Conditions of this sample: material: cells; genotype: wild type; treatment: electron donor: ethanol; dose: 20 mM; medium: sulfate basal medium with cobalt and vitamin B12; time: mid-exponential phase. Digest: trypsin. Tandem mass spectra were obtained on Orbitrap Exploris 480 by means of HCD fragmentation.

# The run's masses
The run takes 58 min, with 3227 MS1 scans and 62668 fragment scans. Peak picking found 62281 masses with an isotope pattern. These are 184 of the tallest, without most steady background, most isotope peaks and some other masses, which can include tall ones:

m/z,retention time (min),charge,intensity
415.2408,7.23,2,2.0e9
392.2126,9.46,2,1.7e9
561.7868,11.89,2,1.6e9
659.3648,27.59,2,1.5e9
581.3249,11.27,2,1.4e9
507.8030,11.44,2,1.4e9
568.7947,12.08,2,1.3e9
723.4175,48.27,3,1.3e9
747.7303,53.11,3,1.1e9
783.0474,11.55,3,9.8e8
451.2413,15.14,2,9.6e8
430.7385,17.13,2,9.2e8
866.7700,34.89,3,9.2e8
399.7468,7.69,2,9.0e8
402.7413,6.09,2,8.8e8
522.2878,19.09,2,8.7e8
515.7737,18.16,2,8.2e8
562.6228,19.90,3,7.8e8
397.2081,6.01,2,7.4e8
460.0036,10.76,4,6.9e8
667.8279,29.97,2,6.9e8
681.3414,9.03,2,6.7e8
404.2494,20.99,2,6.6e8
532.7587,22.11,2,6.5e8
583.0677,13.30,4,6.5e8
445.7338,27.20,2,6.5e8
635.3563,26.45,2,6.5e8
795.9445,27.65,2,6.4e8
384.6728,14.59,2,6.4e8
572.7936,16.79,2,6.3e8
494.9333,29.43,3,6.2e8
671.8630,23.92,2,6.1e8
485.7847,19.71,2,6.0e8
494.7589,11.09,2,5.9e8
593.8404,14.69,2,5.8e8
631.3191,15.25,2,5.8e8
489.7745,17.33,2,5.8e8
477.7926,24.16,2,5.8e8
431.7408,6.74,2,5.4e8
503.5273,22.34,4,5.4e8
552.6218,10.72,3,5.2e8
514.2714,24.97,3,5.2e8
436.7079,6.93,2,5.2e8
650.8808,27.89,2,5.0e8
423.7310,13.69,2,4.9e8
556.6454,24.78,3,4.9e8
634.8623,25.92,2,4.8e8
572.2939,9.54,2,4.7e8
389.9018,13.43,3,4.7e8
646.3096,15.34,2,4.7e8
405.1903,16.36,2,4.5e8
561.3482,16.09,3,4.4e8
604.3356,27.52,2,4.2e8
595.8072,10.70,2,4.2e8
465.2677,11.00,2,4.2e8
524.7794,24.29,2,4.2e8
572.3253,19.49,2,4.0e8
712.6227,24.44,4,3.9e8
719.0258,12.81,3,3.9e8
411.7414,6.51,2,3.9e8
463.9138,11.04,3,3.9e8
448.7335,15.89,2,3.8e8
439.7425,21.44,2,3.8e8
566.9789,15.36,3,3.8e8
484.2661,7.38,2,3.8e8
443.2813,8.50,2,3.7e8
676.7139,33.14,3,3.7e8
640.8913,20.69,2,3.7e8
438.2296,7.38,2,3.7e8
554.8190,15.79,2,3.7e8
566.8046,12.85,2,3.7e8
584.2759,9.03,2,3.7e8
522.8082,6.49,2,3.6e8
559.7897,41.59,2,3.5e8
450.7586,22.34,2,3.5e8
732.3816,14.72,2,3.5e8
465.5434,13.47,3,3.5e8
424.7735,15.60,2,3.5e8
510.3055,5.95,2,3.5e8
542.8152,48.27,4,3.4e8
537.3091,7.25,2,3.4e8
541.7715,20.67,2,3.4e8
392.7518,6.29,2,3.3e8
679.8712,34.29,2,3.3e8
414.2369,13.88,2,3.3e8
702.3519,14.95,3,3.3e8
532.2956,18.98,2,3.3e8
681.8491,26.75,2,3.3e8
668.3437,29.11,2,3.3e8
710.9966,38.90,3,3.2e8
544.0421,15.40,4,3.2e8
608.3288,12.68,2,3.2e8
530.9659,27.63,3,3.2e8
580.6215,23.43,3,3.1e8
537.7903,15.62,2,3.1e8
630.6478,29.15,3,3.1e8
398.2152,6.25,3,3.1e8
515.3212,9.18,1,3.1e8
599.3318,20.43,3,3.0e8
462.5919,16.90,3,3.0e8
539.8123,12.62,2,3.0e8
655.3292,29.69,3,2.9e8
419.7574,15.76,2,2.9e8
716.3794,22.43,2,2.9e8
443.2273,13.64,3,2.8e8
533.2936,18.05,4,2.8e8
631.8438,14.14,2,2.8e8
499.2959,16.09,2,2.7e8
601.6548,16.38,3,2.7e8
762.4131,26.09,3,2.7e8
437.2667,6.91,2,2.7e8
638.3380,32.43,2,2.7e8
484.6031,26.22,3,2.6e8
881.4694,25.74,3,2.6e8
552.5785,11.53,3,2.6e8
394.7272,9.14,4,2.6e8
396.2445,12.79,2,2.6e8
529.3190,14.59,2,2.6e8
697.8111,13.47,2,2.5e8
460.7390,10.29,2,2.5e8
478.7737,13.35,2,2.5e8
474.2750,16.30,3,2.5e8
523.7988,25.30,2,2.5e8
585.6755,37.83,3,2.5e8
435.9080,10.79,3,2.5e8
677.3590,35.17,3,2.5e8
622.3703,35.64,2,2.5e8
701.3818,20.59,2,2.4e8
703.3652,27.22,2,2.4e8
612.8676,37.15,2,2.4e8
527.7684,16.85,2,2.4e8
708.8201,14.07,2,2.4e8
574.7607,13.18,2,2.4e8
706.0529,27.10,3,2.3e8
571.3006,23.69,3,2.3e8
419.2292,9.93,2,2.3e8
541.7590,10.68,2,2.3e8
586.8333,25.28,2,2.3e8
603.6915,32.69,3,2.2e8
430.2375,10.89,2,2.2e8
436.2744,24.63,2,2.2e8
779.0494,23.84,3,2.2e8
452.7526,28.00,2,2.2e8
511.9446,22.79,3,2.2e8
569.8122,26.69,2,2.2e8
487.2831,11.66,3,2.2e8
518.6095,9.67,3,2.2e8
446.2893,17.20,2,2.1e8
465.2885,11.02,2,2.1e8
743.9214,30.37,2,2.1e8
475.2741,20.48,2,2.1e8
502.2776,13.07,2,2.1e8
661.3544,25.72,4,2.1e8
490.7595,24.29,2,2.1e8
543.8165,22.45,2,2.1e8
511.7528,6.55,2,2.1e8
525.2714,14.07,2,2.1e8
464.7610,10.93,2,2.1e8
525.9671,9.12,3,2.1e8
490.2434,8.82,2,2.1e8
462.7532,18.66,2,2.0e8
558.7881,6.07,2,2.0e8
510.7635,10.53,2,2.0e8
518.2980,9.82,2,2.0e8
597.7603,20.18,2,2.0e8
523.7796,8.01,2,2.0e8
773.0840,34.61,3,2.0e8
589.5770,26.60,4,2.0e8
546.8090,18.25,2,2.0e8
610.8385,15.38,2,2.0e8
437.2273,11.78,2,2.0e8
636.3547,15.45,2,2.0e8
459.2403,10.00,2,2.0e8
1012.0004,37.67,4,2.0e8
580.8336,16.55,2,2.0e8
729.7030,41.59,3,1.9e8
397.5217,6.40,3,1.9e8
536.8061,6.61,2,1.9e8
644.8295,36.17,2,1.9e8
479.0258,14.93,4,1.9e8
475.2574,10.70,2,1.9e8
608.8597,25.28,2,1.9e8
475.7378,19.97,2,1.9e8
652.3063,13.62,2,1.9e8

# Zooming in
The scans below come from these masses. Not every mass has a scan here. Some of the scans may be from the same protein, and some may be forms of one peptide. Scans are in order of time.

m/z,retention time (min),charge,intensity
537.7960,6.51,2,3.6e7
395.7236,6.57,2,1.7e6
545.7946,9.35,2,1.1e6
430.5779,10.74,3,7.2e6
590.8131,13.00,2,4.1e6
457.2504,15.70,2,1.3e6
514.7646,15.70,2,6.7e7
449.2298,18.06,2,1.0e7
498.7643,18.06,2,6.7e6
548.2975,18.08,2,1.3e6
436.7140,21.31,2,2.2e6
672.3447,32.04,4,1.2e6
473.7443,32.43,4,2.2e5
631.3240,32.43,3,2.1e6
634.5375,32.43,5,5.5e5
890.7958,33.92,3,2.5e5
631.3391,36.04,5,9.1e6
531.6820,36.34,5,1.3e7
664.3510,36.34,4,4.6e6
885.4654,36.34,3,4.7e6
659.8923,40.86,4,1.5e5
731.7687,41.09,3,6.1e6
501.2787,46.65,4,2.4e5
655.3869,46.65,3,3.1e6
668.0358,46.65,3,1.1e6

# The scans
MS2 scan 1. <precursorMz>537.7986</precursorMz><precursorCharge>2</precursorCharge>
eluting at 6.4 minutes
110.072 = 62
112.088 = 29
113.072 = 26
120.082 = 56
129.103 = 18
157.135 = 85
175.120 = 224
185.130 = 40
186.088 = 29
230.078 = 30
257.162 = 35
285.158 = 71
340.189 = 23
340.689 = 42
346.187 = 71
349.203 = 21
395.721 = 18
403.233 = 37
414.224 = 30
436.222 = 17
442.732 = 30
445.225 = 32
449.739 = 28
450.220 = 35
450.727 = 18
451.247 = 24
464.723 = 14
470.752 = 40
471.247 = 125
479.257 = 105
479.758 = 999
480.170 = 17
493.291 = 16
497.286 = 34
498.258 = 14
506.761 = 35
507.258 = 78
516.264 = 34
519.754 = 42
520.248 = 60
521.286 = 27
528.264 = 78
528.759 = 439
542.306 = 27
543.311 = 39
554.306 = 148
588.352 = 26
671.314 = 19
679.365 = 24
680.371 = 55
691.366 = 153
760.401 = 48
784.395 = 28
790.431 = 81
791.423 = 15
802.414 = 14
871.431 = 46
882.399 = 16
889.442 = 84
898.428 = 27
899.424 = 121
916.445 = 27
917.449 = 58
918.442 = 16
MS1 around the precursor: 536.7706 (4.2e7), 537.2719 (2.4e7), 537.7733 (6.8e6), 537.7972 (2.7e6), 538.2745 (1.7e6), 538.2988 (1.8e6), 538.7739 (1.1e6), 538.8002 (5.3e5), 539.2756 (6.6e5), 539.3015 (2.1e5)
Best match: GGAVVHGPQPR 99%
From: Large ribosomal subunit protein uL4 (rplD, A0A4V0YR38, Solidesulfovibrio carbinolicus)
Identified fragments:
  175.12 y1
  497.29 y4
  554.31 y5
  691.37 y6
  346.19 y6++
  790.43 y7
  395.72 y7++
  186.09 b3
  285.16 b4
  521.29 b6
  257.16 a4
  493.29 a6
  110.07 imm H
  112.09 imm R-NH3
Apparently also in the isolation window: AIEGDGKVER, 2+, precursor 537.29. Ions: b2 185.13, y3 403.23, y5 588.35, y7 760.40, y8 889.44

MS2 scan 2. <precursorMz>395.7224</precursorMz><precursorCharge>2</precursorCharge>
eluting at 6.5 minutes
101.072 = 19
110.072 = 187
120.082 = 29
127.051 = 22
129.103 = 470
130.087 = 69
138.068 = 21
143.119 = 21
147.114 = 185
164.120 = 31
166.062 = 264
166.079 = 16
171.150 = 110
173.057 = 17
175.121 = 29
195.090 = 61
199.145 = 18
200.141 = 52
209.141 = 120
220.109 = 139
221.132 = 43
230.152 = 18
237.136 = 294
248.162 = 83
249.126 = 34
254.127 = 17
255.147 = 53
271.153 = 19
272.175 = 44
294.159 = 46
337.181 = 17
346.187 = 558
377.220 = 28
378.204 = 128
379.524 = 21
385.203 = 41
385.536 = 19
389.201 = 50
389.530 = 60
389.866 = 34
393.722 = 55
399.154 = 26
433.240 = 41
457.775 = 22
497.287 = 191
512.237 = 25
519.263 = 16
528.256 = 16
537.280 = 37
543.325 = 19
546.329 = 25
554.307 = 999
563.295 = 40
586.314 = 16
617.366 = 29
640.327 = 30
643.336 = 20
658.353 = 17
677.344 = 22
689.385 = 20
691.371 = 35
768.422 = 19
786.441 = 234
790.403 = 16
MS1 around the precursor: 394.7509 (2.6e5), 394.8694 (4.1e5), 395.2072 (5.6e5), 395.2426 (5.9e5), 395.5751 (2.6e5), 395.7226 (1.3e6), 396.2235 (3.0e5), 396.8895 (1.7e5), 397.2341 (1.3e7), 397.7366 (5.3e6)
Relative to scan 1, this peptide measures about 284.15 Da lighter. The peaks in common include that scan's y1, y4, y5, y6 and y6++. Shifted by that mass: scan 1's b6 to 237.14 (b2 here).
Best match: VHGPQPR 98%
From: Large ribosomal subunit protein uL4 (rplD, A0A4V0YR38, Solidesulfovibrio carbinolicus)
Identified fragments:
  175.12 y1
  272.18 y2
  497.29 y4
  554.31 y5
  691.37 y6
  346.19 y6++
  237.14 b2
  294.16 b3
  255.15 y2-NH3
  537.28 y5-NH3
  209.14 a2
  195.09 int. HG
  101.07 imm Q
  110.07 imm H

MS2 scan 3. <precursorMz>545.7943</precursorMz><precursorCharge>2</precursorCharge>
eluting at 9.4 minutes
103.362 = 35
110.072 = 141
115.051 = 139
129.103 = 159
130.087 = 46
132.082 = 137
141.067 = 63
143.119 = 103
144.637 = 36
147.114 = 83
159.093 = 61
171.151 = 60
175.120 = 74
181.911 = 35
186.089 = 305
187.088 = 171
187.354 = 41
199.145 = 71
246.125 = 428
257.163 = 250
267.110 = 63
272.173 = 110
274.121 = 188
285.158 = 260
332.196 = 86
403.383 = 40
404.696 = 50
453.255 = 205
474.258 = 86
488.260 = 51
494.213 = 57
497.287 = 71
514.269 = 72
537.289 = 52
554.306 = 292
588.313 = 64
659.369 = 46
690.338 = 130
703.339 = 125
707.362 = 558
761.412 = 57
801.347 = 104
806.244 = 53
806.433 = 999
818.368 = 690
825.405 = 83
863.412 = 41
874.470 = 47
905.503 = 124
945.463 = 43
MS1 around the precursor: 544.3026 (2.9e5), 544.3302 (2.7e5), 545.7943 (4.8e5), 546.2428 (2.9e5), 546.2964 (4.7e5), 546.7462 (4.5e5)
Compared with scan 1, the neutral mass is about 15.99 Da heavier. Shared peaks include that scan's b3, b4, y1, y4 and y5. Shifted by that mass: scan 1's y6 to 707.36, y7 to 806.43.
Best match: GGAVVH[Oxidation]GPQPR 90%
From: Large ribosomal subunit protein uL4 (rplD, A0A4V0YR38, Solidesulfovibrio carbinolicus)
Identified fragments:
  175.12 y1
  272.17 y2
  497.29 y4
  554.31 y5
  707.36 y6
  806.43 y7
  905.50 y8
  453.26 y8++
  115.05 b2
  186.09 b3
  285.16 b4
  690.34 y6-NH3
  257.16 a4
  171.15 int. VV-CO
  199.15 int. VV
  110.07 imm H

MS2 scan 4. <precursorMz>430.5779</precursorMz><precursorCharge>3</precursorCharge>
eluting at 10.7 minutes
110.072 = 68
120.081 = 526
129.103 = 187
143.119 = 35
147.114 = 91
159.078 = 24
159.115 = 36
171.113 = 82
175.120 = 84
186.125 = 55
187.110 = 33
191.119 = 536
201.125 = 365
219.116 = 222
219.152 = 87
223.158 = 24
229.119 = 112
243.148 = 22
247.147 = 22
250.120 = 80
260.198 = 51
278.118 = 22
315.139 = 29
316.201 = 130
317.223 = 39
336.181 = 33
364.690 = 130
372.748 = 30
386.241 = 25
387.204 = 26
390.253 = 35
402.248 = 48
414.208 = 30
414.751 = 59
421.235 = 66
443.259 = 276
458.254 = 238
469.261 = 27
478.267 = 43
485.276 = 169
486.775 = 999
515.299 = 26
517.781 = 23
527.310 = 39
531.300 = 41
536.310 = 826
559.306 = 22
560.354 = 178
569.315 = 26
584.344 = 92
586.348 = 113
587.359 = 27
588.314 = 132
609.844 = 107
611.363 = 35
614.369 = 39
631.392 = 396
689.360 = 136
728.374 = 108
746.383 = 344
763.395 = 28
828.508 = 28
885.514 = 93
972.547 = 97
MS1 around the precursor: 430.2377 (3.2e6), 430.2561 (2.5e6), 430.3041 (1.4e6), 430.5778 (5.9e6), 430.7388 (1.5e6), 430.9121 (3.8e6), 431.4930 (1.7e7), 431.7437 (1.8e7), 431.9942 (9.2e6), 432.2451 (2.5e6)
Best match: AFVSGGGKKPWR 99%
From: Large ribosomal subunit protein uL4 (rplD, A0A4V0YR38, Solidesulfovibrio carbinolicus)
Identified fragments:
  175.12 y1
  458.25 y3
  586.35 y4
  386.24 y6++
  414.75 y7++
  885.51 y8
  443.26 y8++
  972.55 y9
  486.78 y9++
  536.31 y10++
  609.84 y11++
  219.12 b2
  478.27 y9-NH3++
  527.31 y10-H2O++
  387.20 b4-H2O
  191.12 a2
  159.12 int. VS-CO
  186.13 int. GK
  187.11 int. VS
  219.15 int. FV-CO
  243.15 int. GGK
  247.15 int. FV
  120.08 imm F
Apparently also in the isolation window: IGTGELNR, 2+, precursor 430.24. Ions: b2 171.11, y3 402.25, y5 588.31, y6 689.36, y7 746.38

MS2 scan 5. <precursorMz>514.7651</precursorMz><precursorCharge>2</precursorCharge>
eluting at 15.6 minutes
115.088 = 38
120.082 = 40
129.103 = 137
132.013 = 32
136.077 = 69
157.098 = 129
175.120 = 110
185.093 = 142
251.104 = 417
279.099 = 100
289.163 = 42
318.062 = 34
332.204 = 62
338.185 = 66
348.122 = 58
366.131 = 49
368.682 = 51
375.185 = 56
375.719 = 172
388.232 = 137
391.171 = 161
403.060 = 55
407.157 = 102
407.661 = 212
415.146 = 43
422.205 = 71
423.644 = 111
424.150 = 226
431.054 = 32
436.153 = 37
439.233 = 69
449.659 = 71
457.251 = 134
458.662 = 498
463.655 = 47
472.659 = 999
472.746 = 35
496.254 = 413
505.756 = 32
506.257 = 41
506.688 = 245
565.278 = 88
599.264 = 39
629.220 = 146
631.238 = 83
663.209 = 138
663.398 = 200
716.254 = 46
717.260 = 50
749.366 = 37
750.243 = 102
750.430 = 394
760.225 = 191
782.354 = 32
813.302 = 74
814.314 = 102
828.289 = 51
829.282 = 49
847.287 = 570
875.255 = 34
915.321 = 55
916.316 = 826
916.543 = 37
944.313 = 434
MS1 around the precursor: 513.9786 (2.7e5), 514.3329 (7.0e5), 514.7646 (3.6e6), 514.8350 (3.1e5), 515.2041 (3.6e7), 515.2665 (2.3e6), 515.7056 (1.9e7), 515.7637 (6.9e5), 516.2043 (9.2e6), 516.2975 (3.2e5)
Best match: DYSFKVNR 99%
From: Large ribosomal subunit protein uL4 (rplD, A0A4V0YR38, Solidesulfovibrio carbinolicus)
Identified fragments:
  175.12 y1
  289.16 y2
  388.23 y3
  663.40 y5
  332.20 y5++
  750.43 y6
  375.72 y6++
  457.25 y7++
  279.10 b2
  366.13 b3
  348.12 b3-H2O
  251.10 a2
  505.76 prec-H2O++
  506.26 prec-NH3++
  120.08 imm F
  136.08 imm Y

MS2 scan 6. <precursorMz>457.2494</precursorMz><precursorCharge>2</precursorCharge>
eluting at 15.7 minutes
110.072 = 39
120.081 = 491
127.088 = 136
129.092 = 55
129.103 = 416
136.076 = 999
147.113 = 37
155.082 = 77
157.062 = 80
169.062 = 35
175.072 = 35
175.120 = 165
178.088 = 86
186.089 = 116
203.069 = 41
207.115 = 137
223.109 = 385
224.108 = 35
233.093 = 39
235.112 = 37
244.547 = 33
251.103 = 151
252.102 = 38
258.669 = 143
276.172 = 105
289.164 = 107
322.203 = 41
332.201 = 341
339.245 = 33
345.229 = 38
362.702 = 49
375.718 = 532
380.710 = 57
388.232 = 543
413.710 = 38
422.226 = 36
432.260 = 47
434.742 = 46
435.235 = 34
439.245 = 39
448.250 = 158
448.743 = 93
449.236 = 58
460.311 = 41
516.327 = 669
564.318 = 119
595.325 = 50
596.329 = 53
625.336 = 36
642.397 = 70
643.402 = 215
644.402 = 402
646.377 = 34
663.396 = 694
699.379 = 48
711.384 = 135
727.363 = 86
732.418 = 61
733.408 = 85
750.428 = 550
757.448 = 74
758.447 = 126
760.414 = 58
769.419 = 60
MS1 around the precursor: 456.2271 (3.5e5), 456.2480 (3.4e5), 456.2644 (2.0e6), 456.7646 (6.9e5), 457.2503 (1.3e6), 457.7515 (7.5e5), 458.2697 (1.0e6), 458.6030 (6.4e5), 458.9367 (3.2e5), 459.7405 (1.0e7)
Compared with scan 5, this peptide measures about 115.03 Da lighter. The two peak together, so the shorter may have broken off the longer in the ion source. Recurring here: scan 5's y1, y2, y3, y5, y5++, y6 and y6++. Shifted by that mass: scan 5's b3 to 251.10 (b2 here).
Best match: YSFKVNR 99%
From: Large ribosomal subunit protein uL4 (rplD, A0A4V0YR38, Solidesulfovibrio carbinolicus)
Identified fragments:
  175.12 y1
  289.16 y2
  388.23 y3
  516.33 y4
  258.67 y4++
  663.40 y5
  332.20 y5++
  750.43 y6
  375.72 y6++
  251.10 b2
  625.34 b5
  732.42 y6-H2O
  733.41 y6-NH3
  233.09 b2-H2O
  223.11 a2
  448.25 prec-H2O++
  276.17 int. FK
  120.08 imm F
  136.08 imm Y

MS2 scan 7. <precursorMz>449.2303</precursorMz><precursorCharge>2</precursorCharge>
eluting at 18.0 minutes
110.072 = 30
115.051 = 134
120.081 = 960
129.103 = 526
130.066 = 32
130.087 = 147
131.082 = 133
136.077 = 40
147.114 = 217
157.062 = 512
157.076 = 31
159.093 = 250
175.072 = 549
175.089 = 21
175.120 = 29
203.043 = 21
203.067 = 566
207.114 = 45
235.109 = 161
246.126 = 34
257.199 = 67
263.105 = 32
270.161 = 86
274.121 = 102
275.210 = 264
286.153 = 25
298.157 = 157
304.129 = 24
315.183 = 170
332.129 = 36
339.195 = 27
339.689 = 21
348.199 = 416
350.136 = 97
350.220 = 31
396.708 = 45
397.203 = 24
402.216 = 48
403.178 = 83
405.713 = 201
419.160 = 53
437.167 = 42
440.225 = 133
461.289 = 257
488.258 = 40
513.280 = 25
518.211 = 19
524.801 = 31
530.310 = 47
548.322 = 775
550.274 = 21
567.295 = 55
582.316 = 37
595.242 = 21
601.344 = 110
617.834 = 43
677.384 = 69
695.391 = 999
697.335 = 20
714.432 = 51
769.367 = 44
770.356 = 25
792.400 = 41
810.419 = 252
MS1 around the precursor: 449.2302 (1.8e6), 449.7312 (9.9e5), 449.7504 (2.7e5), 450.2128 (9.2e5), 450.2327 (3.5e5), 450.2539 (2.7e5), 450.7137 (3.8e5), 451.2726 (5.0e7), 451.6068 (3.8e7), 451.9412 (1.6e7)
Best match: SDFSWKK 99%
From: Large ribosomal subunit protein uL4 (rplD, A0A4V0YR38, Solidesulfovibrio carbinolicus)
Identified fragments:
  147.11 y1
  275.21 y2
  461.29 y3
  548.32 y4
  695.39 y5
  348.20 y5++
  810.42 y6
  405.71 y6++
  203.07 b2
  350.14 b3
  437.17 b4
  129.10 y1-H2O
  130.09 y1-NH3
  257.20 y2-H2O
  530.31 y4-H2O
  677.38 y5-H2O
  339.20 y5-H2O++
  339.69 y5-NH3++
  396.71 y6-H2O++
  397.20 y6-NH3++
  332.13 b3-H2O
  419.16 b4-H2O
  175.07 a2
  440.23 prec-H2O++
  207.11 int. FS-CO
  235.11 int. FS
  246.13 int. SW-CO
  263.11 int. DF
  274.12 int. SW
  315.18 int. WK
  402.22 int. SWK
  120.08 imm F
  159.09 imm W

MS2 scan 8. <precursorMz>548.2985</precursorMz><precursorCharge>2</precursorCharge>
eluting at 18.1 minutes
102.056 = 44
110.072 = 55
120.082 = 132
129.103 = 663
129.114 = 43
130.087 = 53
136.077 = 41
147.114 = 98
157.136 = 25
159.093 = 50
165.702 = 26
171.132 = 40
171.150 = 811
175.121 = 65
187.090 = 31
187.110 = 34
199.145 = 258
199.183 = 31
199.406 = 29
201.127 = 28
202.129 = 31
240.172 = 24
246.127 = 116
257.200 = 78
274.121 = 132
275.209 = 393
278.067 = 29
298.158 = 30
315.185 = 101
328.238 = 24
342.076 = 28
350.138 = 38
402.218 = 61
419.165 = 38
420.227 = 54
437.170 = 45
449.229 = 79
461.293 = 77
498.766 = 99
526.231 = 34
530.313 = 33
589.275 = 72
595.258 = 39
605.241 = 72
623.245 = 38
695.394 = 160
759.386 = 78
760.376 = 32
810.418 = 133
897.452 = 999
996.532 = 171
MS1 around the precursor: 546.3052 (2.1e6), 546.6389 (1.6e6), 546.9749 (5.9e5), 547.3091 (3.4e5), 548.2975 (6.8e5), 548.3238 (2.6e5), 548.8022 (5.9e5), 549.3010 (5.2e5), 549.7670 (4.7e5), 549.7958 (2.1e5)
Against scan 7, this peptide measures about 198.14 Da heavier. The two peak together, so the shorter may have broken off the longer in the ion source. Shared peaks include scan 7's y1, y2, y3, y5 and y6.
Best match: VVSDFSWKK 99%
From: Large ribosomal subunit protein uL4 (rplD, A0A4V0YR38, Solidesulfovibrio carbinolicus)
Identified fragments:
  147.11 y1
  275.21 y2
  461.29 y3
  695.39 y5
  810.42 y6
  897.45 y7
  449.23 y7++
  996.53 y8
  498.77 y8++
  199.15 b2
  129.10 y1-H2O
  130.09 y1-NH3
  257.20 y2-H2O
  530.31 y4-H2O
  171.15 a2
  187.11 int. VS
  246.13 int. SW-CO
  274.12 int. SW
  315.19 int. WK
  350.14 int. SDF
  402.22 int. SWK
  437.17 int. SDFS
  120.08 imm F
  159.09 imm W

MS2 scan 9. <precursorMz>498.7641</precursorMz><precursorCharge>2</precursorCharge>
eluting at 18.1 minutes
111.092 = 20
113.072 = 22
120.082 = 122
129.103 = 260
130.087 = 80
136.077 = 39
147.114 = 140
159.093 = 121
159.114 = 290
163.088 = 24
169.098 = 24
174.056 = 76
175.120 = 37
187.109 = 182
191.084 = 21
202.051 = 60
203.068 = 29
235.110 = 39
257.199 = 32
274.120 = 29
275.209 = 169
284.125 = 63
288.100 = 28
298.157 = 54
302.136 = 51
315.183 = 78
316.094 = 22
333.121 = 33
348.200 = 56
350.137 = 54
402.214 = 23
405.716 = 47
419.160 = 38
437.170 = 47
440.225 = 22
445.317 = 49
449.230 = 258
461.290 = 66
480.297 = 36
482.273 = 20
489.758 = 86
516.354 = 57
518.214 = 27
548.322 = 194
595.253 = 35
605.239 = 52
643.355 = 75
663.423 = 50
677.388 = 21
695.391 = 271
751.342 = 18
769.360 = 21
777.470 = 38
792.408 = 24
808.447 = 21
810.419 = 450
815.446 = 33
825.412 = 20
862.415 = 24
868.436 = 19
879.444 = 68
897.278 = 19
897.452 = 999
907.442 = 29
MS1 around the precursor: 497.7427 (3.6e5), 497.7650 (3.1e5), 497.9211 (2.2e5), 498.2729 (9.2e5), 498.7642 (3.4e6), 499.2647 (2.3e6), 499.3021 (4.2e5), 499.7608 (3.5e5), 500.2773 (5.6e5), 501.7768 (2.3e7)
Against scan 7, the neutral mass is about 99.07 Da heavier. The two peak together, so the shorter may have broken off the longer in the ion source. Shared peaks include scan 7's y1, y2, y3, y4, y5, y5++, y6 and y6++. Shifted by that mass: scan 7's b2 to 302.14 (b3 here).
Best match: VSDFSWKK 99%
From: Large ribosomal subunit protein uL4 (rplD, A0A4V0YR38, Solidesulfovibrio carbinolicus)
Identified fragments:
  147.11 y1
  275.21 y2
  461.29 y3
  548.32 y4
  695.39 y5
  348.20 y5++
  810.42 y6
  405.72 y6++
  897.45 y7
  449.23 y7++
  187.11 b2
  302.14 b3
  129.10 y1-H2O
  130.09 y1-NH3
  257.20 y2-H2O
  792.41 y6-H2O
  879.44 y7-H2O
  440.23 y7-H2O++
  169.10 b2-H2O
  284.13 b3-H2O
  159.11 a2
  489.76 prec-H2O++
  203.07 int. SD
  235.11 int. FS
  274.12 int. SW
  315.18 int. WK
  350.14 int. SDF
  402.21 int. SWK
  437.17 int. SDFS
  120.08 imm F
  159.09 imm W

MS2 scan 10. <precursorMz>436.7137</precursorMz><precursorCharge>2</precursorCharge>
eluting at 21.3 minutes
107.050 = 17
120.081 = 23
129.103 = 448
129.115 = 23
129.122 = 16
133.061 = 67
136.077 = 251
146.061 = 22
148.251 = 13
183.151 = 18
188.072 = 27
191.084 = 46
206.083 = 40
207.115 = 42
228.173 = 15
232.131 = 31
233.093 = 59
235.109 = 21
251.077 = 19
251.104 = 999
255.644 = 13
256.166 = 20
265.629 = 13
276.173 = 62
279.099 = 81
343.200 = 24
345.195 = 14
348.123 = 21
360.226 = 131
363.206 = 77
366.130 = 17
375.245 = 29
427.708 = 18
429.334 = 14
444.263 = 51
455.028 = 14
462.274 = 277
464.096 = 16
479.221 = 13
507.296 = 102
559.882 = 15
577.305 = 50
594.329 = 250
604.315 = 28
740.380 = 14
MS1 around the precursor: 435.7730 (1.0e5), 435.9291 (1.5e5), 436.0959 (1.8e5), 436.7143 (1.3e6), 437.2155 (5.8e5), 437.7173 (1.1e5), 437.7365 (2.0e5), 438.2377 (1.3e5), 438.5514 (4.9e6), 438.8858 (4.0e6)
Compared with scan 5, this peptide measures about 156.10 Da lighter. The peaks in common include that scan's b2 and b3. Moved by the same mass: scan 5's y2 to 133.06 (y1 here), y3 to 232.13 (y2 here), y5 to 507.30 (y4 here), y6 to 594.33 (y5 here).
Best match: DYSFKVN 98%
From: Large ribosomal subunit protein uL4 (rplD, A0A4V0YR38, Solidesulfovibrio carbinolicus)
Identified fragments:
  133.06 y1
  232.13 y2
  360.23 y3
  507.30 y4
  594.33 y5
  279.10 b2
  366.13 b3
  343.20 y3-NH3
  577.31 y5-NH3
  348.12 b3-H2O
  251.10 a2
  427.71 prec-H2O++
  207.12 int. SF-CO
  228.17 int. KV
  235.11 int. SF
  276.17 int. FK
  345.20 int. SFK-H2O
  363.21 int. SFK
  462.27 int. SFKV
  120.08 imm F
  136.08 imm Y

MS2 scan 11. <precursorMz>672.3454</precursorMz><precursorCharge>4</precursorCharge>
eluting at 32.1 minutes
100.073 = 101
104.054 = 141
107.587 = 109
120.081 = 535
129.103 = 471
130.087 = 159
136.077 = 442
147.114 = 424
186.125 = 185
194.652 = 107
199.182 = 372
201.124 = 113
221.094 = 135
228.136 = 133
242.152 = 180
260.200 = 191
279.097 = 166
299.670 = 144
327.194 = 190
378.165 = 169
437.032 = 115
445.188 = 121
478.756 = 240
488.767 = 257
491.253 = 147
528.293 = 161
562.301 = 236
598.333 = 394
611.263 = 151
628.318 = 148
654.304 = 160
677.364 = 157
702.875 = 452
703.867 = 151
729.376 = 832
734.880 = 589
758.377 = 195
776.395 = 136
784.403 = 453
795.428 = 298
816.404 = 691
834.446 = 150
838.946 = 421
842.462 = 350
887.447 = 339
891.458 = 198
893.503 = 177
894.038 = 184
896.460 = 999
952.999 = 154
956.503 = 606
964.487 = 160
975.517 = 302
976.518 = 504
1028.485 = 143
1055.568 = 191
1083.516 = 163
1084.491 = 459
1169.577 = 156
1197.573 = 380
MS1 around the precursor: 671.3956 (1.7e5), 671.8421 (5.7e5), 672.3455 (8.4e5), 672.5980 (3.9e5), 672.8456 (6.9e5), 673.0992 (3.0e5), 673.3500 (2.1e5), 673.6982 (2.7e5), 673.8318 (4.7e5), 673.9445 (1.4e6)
Best match: VVRQDMLNVYDVLLHDHVVM[Oxidation]M[Oxidation]K 99%
From: Large ribosomal subunit protein uL4 (rplD, A0A4V0YR38, Solidesulfovibrio carbinolicus)
Identified fragments:
  147.11 y1
  221.09 y3++
  677.36 y11++
  734.88 y12++
  816.40 y13++
  598.33 b5
  299.67 b5++
  729.38 b6
  842.46 b7
  956.50 b8
  478.76 b8++
  1055.57 b9
  528.29 b9++
  129.10 y1-H2O
  130.09 y1-NH3
  702.88 y12-CH4SO++
  784.40 y13-CH4SO++
  491.25 int. YDVL
  104.05 imm M
  136.08 imm Y

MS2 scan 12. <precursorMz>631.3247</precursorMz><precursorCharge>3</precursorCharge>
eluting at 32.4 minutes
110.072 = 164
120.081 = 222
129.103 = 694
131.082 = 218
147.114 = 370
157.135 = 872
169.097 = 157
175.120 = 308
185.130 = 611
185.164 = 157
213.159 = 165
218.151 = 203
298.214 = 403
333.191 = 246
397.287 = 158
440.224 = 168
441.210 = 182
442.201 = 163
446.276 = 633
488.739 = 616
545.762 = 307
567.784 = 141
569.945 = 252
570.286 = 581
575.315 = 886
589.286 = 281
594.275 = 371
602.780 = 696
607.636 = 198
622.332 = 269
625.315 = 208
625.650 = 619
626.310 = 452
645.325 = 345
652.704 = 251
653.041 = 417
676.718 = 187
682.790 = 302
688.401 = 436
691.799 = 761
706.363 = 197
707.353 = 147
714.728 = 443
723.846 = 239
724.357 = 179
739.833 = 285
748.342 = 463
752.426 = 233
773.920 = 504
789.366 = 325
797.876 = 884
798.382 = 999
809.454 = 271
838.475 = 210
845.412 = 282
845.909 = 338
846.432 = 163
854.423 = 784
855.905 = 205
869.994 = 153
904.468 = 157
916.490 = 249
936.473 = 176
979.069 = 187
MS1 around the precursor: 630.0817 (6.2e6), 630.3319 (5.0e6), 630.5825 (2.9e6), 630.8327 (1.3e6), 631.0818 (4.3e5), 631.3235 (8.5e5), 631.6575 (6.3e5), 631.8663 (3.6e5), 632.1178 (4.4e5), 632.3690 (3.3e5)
Best match: ALIVLPESDNNLELSAR and a calcium ion in place of two protons (+37.947 Da), position not fixed by the fragments 90%
From: Large ribosomal subunit protein uL4 (rplD, A0A4V0YR38, Solidesulfovibrio carbinolicus)
Identified fragments:
  175.12 y1
  333.19 y3
  446.28 y4
  575.32 y5
  688.40 y6
  916.49 y8
  691.80 y12++
  748.34 y13++
  797.88 y14++
  854.42 y15++
  185.13 b2
  298.21 b3
  397.29 b4
  682.79 y12-H2O++
  739.83 y13-NH3++
  789.37 y14-NH3++
  845.41 y15-H2O++
  845.91 y15-NH3++
  157.14 a2
  625.32 prec-H2O+++
  625.65 prec-NH3+++
  185.16 int. IV-CO
  213.16 int. IV
  798.38 y14++ isotope

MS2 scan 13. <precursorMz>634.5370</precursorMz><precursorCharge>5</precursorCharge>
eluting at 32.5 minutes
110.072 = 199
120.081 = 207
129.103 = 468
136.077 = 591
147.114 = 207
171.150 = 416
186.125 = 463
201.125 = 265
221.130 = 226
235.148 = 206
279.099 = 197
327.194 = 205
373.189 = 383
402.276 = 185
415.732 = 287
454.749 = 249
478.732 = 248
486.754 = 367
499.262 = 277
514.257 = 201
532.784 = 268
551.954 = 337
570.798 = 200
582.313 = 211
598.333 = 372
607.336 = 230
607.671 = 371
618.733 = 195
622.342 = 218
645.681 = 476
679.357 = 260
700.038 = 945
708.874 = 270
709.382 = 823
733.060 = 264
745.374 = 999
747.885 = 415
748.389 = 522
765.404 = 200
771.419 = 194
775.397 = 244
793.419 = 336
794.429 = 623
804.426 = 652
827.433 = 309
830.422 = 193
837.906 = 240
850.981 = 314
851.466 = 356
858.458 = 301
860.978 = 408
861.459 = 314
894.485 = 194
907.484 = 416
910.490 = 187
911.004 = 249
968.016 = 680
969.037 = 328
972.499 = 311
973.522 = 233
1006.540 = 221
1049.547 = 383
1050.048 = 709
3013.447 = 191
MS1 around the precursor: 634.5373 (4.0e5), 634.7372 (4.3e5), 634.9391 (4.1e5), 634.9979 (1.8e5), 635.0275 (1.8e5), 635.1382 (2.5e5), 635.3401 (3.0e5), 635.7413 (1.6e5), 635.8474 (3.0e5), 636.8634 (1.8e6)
Best match: VVRQDM[Oxidation]LNVYDVLLHDHVVMMKDAALK 99%
From: Large ribosomal subunit protein uL4 (rplD, A0A4V0YR38, Solidesulfovibrio carbinolicus)
Identified fragments:
  147.11 y1
  402.28 y4
  907.48 y8
  1006.54 y9
  679.36 y12++
  747.89 y13++
  804.43 y14++
  860.98 y15++
  910.49 y16++
  607.34 y16+++
  968.02 y17++
  645.68 y17+++
  1049.55 y18++
  700.04 y18+++
  733.06 y19+++
  598.33 b5
  745.37 b6
  373.19 b6++
  858.46 b7
  972.50 b8
  486.75 b8++
  129.10 y1-H2O
  171.15 a2
  279.10 int. YD
  499.26 int. VRQD
  110.07 imm H
  136.08 imm Y
  607.67 y16+++ isotope
  748.39 y13++ isotope
  1050.05 y18++ isotope

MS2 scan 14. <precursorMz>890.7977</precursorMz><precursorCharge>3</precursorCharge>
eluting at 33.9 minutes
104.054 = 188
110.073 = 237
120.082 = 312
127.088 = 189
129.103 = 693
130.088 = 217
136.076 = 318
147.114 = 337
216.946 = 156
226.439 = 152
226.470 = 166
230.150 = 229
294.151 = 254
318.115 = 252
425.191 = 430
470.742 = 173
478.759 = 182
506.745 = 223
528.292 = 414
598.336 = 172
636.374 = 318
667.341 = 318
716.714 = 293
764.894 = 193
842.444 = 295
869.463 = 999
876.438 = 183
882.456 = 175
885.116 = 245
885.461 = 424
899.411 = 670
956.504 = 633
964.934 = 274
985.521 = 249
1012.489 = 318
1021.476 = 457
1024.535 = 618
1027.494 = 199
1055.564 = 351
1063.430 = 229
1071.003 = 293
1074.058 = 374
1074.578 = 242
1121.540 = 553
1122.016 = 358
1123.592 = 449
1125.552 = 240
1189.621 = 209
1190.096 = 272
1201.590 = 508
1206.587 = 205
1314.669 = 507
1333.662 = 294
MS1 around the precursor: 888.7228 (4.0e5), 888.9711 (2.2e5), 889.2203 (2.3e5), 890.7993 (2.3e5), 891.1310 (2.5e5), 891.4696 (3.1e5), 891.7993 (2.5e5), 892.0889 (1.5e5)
Against scan 11, this peptide measures about 15.98 Da lighter. Shared peaks include that scan's b5, b7, b8, b8++, b9, b9++ and y1.
Best match: VVRQDMLNVYDVLLHDHVVMM[Oxidation]K 90%; else VVRQDMLNVYDVLLHDHVVM[Oxidation]MK 5%
Localization is not certain.
From: Large ribosomal subunit protein uL4 (rplD, A0A4V0YR38, Solidesulfovibrio carbinolicus)
Identified fragments (best match):
  147.11 y1
  294.15 y2
  425.19 y3
  1012.49 y8
  506.75 y8++
  1125.55 y9
  598.34 b5
  842.44 b7
  956.50 b8
  478.76 b8++
  1055.56 b9
  528.29 b9++
  1333.66 b11
  667.34 b11++
  1024.54 b17++
  1074.06 b18++
  1123.59 b19++
  129.10 y1-H2O
  130.09 y1-NH3
  230.15 y2-CH4SO
  1201.59 b10-NH3
  764.89 b13-NH3++
  869.46 prec-CH4SO+++
  885.12 prec-NH3+++
  104.05 imm M
  110.07 imm H
  136.08 imm Y

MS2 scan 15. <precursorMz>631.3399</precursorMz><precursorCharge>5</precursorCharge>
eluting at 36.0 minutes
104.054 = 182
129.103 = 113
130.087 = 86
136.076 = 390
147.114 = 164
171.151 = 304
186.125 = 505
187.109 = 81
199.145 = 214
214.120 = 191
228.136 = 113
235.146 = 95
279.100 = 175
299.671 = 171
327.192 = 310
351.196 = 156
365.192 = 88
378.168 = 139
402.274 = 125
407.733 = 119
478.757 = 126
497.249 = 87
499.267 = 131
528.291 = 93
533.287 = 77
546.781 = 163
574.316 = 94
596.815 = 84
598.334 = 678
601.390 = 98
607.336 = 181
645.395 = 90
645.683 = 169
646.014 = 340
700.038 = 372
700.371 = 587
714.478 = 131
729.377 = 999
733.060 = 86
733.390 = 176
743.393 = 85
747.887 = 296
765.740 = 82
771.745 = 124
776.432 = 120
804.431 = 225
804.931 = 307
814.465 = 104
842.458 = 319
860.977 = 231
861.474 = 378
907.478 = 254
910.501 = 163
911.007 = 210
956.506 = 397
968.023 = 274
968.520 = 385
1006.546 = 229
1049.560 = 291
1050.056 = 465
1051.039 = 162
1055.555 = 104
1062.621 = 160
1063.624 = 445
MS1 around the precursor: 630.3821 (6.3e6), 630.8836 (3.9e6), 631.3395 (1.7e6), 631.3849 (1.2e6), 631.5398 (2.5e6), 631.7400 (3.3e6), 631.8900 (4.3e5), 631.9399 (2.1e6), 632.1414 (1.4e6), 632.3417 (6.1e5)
Relative to scan 13, the neutral mass is about 15.99 Da lighter. The peaks in common include scan 13's y15++, y16++, y16+++, y17++, y17+++, y18++, y18+++ and y19+++. Shifted by that mass, divided by the ion's charge: that scan's b6 to 729.38, b6++ to 365.19, b7 to 842.46, b8 to 956.51, b8++ to 478.76.
Best match: VVRQDMLNVYDVLLHDHVVMMKDAALK 99%
From: Large ribosomal subunit protein uL4 (rplD, A0A4V0YR38, Solidesulfovibrio carbinolicus)
Identified fragments:
  147.11 y1
  402.27 y4
  645.40 y6
  776.43 y7
  907.48 y8
  1006.55 y9
  747.89 y13++
  804.43 y14++
  860.98 y15++
  574.32 y15+++
  910.50 y16++
  607.34 y16+++
  968.02 y17++
  645.68 y17+++
  1049.56 y18++
  700.04 y18+++
  733.06 y19+++
  199.15 b2
  598.33 b5
  299.67 b5++
  729.38 b6
  365.19 b6++
  842.46 b7
  956.51 b8
  478.76 b8++
  528.29 b9++
  129.10 y1-H2O
  130.09 y1-NH3
  171.15 a2
  814.47 a7
  186.13 int. NV-CO
  214.12 int. NV
  228.14 int. LN
  279.10 int. YD
  378.17 int. VYD
  499.27 int. VRQD
  104.05 imm M
  136.08 imm Y
  646.01 y17+++ isotope
  700.37 y18+++ isotope
  733.39 y19+++ isotope
  804.93 y14++ isotope
  861.47 y15++ isotope
  911.01 y16++ isotope
  968.52 y17++ isotope
  1050.06 y18++ isotope

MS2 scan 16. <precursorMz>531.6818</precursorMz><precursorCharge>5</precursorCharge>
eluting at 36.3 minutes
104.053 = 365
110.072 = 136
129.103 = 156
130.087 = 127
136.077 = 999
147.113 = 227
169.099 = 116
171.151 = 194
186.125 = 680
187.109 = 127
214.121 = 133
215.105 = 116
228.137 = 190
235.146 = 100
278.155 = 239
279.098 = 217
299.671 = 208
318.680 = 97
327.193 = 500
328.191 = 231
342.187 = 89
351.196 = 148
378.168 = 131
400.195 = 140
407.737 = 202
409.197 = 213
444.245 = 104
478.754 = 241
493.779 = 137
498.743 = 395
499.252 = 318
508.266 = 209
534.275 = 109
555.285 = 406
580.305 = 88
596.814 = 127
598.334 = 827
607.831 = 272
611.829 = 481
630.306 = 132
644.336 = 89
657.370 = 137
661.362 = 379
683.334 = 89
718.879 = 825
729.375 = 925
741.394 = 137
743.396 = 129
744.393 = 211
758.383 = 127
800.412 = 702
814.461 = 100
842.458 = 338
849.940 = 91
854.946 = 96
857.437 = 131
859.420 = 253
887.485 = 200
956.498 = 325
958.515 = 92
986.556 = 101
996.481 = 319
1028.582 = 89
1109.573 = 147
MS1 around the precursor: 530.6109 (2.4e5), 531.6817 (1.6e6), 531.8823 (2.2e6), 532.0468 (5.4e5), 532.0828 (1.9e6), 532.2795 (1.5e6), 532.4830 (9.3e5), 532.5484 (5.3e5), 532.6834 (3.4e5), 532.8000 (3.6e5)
Against scan 14, the neutral mass is about 16.00 Da lighter. Recurring here: that scan's b5, b7, b8, b8++ and y1. Shifted by that mass, divided by the ion's charge: that scan's y2 to 278.16, y3 to 409.20, y8 to 996.48, y8++ to 498.74, y9 to 1109.57.
Best match: VVRQDMLNVYDVLLHDHVVMMK 99%
From: Large ribosomal subunit protein uL4 (rplD, A0A4V0YR38, Solidesulfovibrio carbinolicus)
Identified fragments:
  147.11 y1
  278.16 y2
  409.20 y3
  508.27 y4
  744.39 y6
  859.42 y7
  996.48 y8
  498.74 y8++
  1109.57 y9
  555.29 y9++
  611.83 y10++
  661.36 y11++
  718.88 y12++
  800.41 y13++
  849.94 y14++
  598.33 b5
  299.67 b5++
  729.38 b6
  842.46 b7
  956.50 b8
  478.75 b8++
  129.10 y1-H2O
  130.09 y1-NH3
  171.15 a2
  814.46 a7
  186.13 int. NV-CO
  187.11 int. DV-CO
  214.12 int. NV
  215.11 int. DV
  228.14 int. LN
  279.10 int. YD
  328.19 int. DVL
  378.17 int. VYD
  400.20 int. RQD
  104.05 imm M
  110.07 imm H
  136.08 imm Y

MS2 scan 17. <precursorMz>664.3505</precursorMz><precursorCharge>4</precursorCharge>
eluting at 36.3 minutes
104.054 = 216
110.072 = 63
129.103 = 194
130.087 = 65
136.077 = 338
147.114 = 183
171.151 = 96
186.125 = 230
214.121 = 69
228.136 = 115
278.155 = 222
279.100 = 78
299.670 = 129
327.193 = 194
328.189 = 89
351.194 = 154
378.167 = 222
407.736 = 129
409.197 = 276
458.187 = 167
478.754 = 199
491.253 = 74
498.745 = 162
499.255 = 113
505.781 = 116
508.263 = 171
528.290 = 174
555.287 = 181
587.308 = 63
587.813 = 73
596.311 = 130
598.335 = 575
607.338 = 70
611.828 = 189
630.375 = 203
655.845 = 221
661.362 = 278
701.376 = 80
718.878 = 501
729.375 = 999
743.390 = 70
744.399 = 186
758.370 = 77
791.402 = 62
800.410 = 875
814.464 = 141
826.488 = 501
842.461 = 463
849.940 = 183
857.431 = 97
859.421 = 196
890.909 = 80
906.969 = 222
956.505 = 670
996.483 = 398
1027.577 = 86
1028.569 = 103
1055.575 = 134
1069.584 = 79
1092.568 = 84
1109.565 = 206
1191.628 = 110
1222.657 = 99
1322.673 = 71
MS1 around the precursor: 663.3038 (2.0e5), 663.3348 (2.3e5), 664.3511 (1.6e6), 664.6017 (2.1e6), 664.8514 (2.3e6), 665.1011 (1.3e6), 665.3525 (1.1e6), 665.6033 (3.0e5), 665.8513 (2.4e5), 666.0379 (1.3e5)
The same neutral mass as scan 16, at another charge and at about the same time. The peaks in common include scan 16's y8++, y9, y9++, y10++, y11++, y12++, y13++ and y14++.
Best match: VVRQDMLNVYDVLLHDHVVMMK 99%
From: Large ribosomal subunit protein uL4 (rplD, A0A4V0YR38, Solidesulfovibrio carbinolicus)
Identified fragments:
  147.11 y1
  278.16 y2
  409.20 y3
  508.26 y4
  607.34 y5
  744.40 y6
  859.42 y7
  996.48 y8
  498.75 y8++
  1109.57 y9
  555.29 y9++
  1222.66 y10
  611.83 y10++
  661.36 y11++
  718.88 y12++
  800.41 y13++
  849.94 y14++
  906.97 y15++
  598.34 b5
  299.67 b5++
  729.38 b6
  842.46 b7
  956.51 b8
  478.75 b8++
  1055.58 b9
  528.29 b9++
  129.10 y1-H2O
  130.09 y1-NH3
  791.40 y13-H2O++
  171.15 a2
  701.38 a6
  814.46 a7
  1027.58 a9
  186.13 int. NV-CO
  214.12 int. NV
  228.14 int. LN
  279.10 int. YD
  328.19 int. DVL
  378.17 int. VYD
  491.25 int. YDVL
  104.05 imm M
  110.07 imm H
  136.08 imm Y

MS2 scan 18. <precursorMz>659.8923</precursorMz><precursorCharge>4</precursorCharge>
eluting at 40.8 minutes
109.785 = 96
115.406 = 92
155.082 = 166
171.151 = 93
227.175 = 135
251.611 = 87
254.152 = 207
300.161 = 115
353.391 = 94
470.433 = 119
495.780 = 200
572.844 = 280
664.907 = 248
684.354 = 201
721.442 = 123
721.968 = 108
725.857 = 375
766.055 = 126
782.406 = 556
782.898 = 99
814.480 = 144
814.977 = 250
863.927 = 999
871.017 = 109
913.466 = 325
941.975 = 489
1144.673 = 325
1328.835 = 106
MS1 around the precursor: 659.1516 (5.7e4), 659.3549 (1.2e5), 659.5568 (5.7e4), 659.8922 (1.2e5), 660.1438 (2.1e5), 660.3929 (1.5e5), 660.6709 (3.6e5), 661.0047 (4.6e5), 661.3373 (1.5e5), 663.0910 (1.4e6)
Best match: VVEDQLVLLDAIALPEVKTKLMAK 90%
From: Large ribosomal subunit protein uL4 (rplD, A0A4V0YR38, Solidesulfovibrio carbinolicus)
Identified fragments:
  1144.67 y10
  572.84 y10++
  664.91 y12++
  721.44 y13++
  814.48 y15++
  871.02 y16++
  684.35 b6
  171.15 a2
  814.98 y15++ isotope

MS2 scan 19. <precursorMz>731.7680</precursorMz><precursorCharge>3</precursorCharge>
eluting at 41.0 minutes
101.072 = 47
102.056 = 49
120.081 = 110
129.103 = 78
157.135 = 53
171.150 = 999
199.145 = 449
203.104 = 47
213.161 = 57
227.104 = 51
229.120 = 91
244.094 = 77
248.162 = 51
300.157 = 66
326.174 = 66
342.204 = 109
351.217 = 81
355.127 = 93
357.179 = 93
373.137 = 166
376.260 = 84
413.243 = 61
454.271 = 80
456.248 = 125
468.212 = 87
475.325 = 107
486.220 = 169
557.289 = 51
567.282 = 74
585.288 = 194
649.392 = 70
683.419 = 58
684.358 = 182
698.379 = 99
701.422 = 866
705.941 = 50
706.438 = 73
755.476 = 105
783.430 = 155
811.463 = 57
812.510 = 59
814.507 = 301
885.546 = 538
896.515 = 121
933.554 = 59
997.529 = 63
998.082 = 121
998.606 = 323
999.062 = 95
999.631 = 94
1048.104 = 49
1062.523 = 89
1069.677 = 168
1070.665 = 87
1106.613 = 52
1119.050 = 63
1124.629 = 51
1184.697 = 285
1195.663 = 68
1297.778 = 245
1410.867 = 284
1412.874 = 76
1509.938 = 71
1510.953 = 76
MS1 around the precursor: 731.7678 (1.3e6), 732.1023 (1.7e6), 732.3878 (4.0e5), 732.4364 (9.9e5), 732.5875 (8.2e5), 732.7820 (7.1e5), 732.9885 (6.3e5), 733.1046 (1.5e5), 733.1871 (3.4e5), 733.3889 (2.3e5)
Against scan 18, the neutral mass is about 443.26 Da lighter. Shared peaks include that scan's b6. Moved by the same mass, divided by the ion's charge: scan 18's y10 to 701.42 (y6 here), y10++ to 351.22 (y6++ here), y16++ to 649.39 (y12++ here).
Best match: VVEDQLVLLDAIALPEVKTK 99%
From: Large ribosomal subunit protein uL4 (rplD, A0A4V0YR38, Solidesulfovibrio carbinolicus)
Identified fragments:
  248.16 y2
  376.26 y3
  475.33 y4
  701.42 y6
  351.22 y6++
  814.51 y7
  885.55 y8
  1069.68 y10
  1184.70 y11
  1297.78 y12
  649.39 y12++
  1410.87 y13
  705.94 y13++
  1509.94 y14
  755.48 y14++
  933.55 y17++
  998.08 y18++
  199.15 b2
  684.36 b6
  783.43 b7
  896.52 b8
  1124.63 b10
  1195.66 b11
  129.10 y1-H2O
  683.42 y6-H2O
  1106.61 b10-H2O
  171.15 a2
  213.16 int. LV
  227.10 int. PE
  229.12 int. VE
  244.09 int. DQ
  300.16 int. LDA
  326.17 int. PEV
  342.20 int. LLD
  355.13 int. EDQ-H2O
  357.18 int. DQL
  373.14 int. EDQ
  413.24 int. LLDA
  454.27 int. PEVK
  456.25 int. DQLV
  486.22 int. EDQL
  101.07 imm Q
  102.06 imm E
  706.44 y13++ isotope
  1510.95 y14 isotope

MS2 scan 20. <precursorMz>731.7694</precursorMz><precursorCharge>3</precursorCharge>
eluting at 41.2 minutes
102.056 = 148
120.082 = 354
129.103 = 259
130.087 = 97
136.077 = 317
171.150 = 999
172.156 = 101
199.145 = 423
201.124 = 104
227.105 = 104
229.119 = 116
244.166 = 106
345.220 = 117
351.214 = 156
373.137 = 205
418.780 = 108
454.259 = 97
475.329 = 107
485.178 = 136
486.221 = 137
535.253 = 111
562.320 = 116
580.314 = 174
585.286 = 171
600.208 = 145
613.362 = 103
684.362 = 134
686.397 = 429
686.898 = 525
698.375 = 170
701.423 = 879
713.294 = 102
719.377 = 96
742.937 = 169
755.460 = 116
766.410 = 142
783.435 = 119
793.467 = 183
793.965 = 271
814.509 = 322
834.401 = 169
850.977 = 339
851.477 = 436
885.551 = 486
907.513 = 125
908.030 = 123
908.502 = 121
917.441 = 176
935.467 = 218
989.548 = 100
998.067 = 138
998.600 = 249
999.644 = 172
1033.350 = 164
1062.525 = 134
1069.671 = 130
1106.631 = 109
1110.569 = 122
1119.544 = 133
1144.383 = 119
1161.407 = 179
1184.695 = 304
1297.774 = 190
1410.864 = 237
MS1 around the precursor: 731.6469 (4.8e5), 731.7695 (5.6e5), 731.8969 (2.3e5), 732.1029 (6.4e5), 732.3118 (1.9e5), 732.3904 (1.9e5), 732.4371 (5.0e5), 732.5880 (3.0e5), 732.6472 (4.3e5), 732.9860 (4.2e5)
The same precursor as scan 19 and at about the same time. Shared peaks include that scan's y7, y8, y10, y11, y12, y13, y14++ and y18++.
Best match: VVEDQLVLLDAIALPEVKTK 99%
From: Large ribosomal subunit protein uL4 (rplD, A0A4V0YR38, Solidesulfovibrio carbinolicus)
Identified fragments:
  475.33 y4
  701.42 y6
  351.21 y6++
  814.51 y7
  885.55 y8
  1069.67 y10
  1184.70 y11
  1297.77 y12
  1410.86 y13
  755.46 y14++
  998.07 y18++
  199.15 b2
  684.36 b6
  783.44 b7
  129.10 y1-H2O
  130.09 y1-NH3
  989.55 y18-NH3++
  766.41 b7-NH3
  1106.63 b10-H2O
  171.15 a2
  373.14 int. EDQ
  486.22 int. EDQL
  102.06 imm E

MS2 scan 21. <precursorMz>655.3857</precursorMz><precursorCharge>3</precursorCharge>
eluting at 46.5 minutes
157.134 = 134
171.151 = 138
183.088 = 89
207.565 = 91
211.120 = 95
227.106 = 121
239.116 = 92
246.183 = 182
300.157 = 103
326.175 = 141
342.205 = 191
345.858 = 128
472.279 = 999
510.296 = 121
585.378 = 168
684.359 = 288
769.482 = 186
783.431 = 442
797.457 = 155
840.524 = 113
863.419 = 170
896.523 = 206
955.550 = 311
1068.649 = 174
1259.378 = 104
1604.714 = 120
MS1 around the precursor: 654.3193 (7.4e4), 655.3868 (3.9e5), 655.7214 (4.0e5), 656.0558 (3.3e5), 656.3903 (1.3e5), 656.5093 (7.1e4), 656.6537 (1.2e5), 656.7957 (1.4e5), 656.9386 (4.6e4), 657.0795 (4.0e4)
Against scan 19, the neutral mass is about 229.15 Da lighter. The peaks in common include scan 19's b6, b7 and b8. Shifted by that mass: scan 19's y4 to 246.18 (y2 here), y6 to 472.28 (y4 here), y10 to 840.52 (y8 here), y11 to 955.55 (y9 here), y12 to 1068.65 (y10 here).
Best match: VVEDQLVLLDAIALPEVK 90%
From: Large ribosomal subunit protein uL4 (rplD, A0A4V0YR38, Solidesulfovibrio carbinolicus)
Identified fragments:
  246.18 y2
  472.28 y4
  769.48 y7
  840.52 y8
  955.55 y9
  1068.65 y10
  684.36 b6
  783.43 b7
  896.52 b8
  171.15 a2
  227.11 int. PE
  300.16 int. LDA
  326.18 int. PEV
  342.21 int. LLD

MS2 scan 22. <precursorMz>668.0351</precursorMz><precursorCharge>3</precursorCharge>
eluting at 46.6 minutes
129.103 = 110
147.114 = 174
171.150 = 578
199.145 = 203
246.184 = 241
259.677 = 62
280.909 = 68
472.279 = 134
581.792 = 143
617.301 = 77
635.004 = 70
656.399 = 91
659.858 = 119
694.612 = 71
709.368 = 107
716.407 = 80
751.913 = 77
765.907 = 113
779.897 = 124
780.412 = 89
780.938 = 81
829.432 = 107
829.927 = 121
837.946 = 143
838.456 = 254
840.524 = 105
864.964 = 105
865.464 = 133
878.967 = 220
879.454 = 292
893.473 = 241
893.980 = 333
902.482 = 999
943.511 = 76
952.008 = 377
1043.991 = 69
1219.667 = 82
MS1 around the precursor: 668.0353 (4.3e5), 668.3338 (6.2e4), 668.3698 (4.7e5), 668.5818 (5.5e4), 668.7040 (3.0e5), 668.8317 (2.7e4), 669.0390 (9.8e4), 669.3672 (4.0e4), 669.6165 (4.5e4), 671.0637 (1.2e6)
Relative to scan 21, this peptide measures about 37.95 Da heavier. The peaks in common include scan 21's y2, y4 and y8.
Best match: VVEDQLVLLDAIALPEVK plus a calcium ion in place of two protons (+37.947 Da), site not determined 90%
From: Large ribosomal subunit protein uL4 (rplD, A0A4V0YR38, Solidesulfovibrio carbinolicus)
Identified fragments:
  147.11 y1
  246.18 y2
  472.28 y4
  656.40 y6
  840.52 y8
  1219.67 y11
  659.86 y12++
  716.41 y13++
  837.95 y15++
  902.48 y16++
  952.01 y17++
  199.15 b2
  129.10 y1-H2O
  829.43 y15-NH3++
  893.47 y16-H2O++
  943.51 y17-NH3++
  171.15 a2
  829.93 y15-NH3++ isotope
  893.98 y16-H2O++ isotope

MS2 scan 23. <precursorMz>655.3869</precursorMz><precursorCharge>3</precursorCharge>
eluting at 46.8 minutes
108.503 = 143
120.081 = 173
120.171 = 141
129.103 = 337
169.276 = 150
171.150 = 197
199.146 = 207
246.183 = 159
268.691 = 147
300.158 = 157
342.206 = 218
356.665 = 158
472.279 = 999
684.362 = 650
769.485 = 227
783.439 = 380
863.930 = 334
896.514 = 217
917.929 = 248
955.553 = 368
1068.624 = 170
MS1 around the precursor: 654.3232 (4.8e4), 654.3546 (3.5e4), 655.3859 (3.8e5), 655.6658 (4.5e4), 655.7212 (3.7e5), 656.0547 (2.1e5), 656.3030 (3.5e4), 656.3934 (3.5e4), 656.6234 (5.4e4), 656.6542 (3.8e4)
The same precursor as scan 21 and at about the same time. Shared peaks include that scan's b6, b7, b8, y2, y4, y7 and y9.
Best match: VVEDQLVLLDAIALPEVK 90%
From: Large ribosomal subunit protein uL4 (rplD, A0A4V0YR38, Solidesulfovibrio carbinolicus)
Identified fragments:
  246.18 y2
  472.28 y4
  769.49 y7
  955.55 y9
  1068.62 y10
  199.15 b2
  684.36 b6
  783.44 b7
  896.51 b8
  129.10 y1-H2O
  171.15 a2
  300.16 int. LDA
  342.21 int. LLD

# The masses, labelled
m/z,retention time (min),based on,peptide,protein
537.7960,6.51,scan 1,GGAVVHGPQPR,rplD
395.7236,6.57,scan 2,VHGPQPR,rplD
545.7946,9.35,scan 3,GGAVVH[Oxidation]GPQPR,rplD
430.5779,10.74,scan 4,AFVSGGGKKPWR,rplD
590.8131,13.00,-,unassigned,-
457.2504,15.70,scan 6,YSFKVNR,rplD
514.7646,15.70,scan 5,DYSFKVNR,rplD
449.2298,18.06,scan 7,SDFSWKK,rplD
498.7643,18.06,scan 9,VSDFSWKK,rplD
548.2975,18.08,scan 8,VVSDFSWKK,rplD
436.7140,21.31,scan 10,DYSFKVN,rplD
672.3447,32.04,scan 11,VVRQDMLNVYDVLLHDHVVM[Oxidation]M[Oxidation]K,rplD
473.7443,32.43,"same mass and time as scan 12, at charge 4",ALIVLPESDNNLELSAR with a calcium ion in place of two protons (+37.947 Da) (unlocalised),rplD
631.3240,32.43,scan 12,ALIVLPESDNNLELSAR with a calcium ion in place of two protons (+37.947 Da) (unlocalised),rplD
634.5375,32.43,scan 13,VVRQDM[Oxidation]LNVYDVLLHDHVVMMKDAALK,rplD
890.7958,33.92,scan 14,VVRQDMLNVYDVLLHDHVVMM[Oxidation]K (site uncertain),rplD
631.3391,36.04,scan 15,VVRQDMLNVYDVLLHDHVVMMKDAALK,rplD
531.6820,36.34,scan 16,VVRQDMLNVYDVLLHDHVVMMK,rplD
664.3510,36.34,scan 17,VVRQDMLNVYDVLLHDHVVMMK,rplD
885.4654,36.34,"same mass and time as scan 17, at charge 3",VVRQDMLNVYDVLLHDHVVMMK,rplD
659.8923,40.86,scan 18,VVEDQLVLLDAIALPEVKTKLMAK,rplD
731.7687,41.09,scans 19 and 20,VVEDQLVLLDAIALPEVKTK,rplD
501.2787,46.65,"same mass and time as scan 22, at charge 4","VVEDQLVLLDAIALPEVK plus a calcium ion in place of two protons (+37.947 Da), site not determined",rplD
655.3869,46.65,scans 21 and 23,VVEDQLVLLDAIALPEVK,rplD
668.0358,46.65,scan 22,VVEDQLVLLDAIALPEVK + a calcium ion in place of two protons (+37.947 Da) (site open),rplD

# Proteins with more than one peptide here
- Scans 1, 2, 3, 4, 5, 6, 7, 8, 9, 10, 11, 12, 13, 14, 15, 16, 17, 18, 19, 20, 21, 22 and 23: 15 peptides of Large ribosomal subunit protein uL4 (rplD, A0A4V0YR38, Solidesulfovibrio carbinolicus). These scans cover residues 55-66, 85-103, 118-167 and 174-200 of its 210 residues.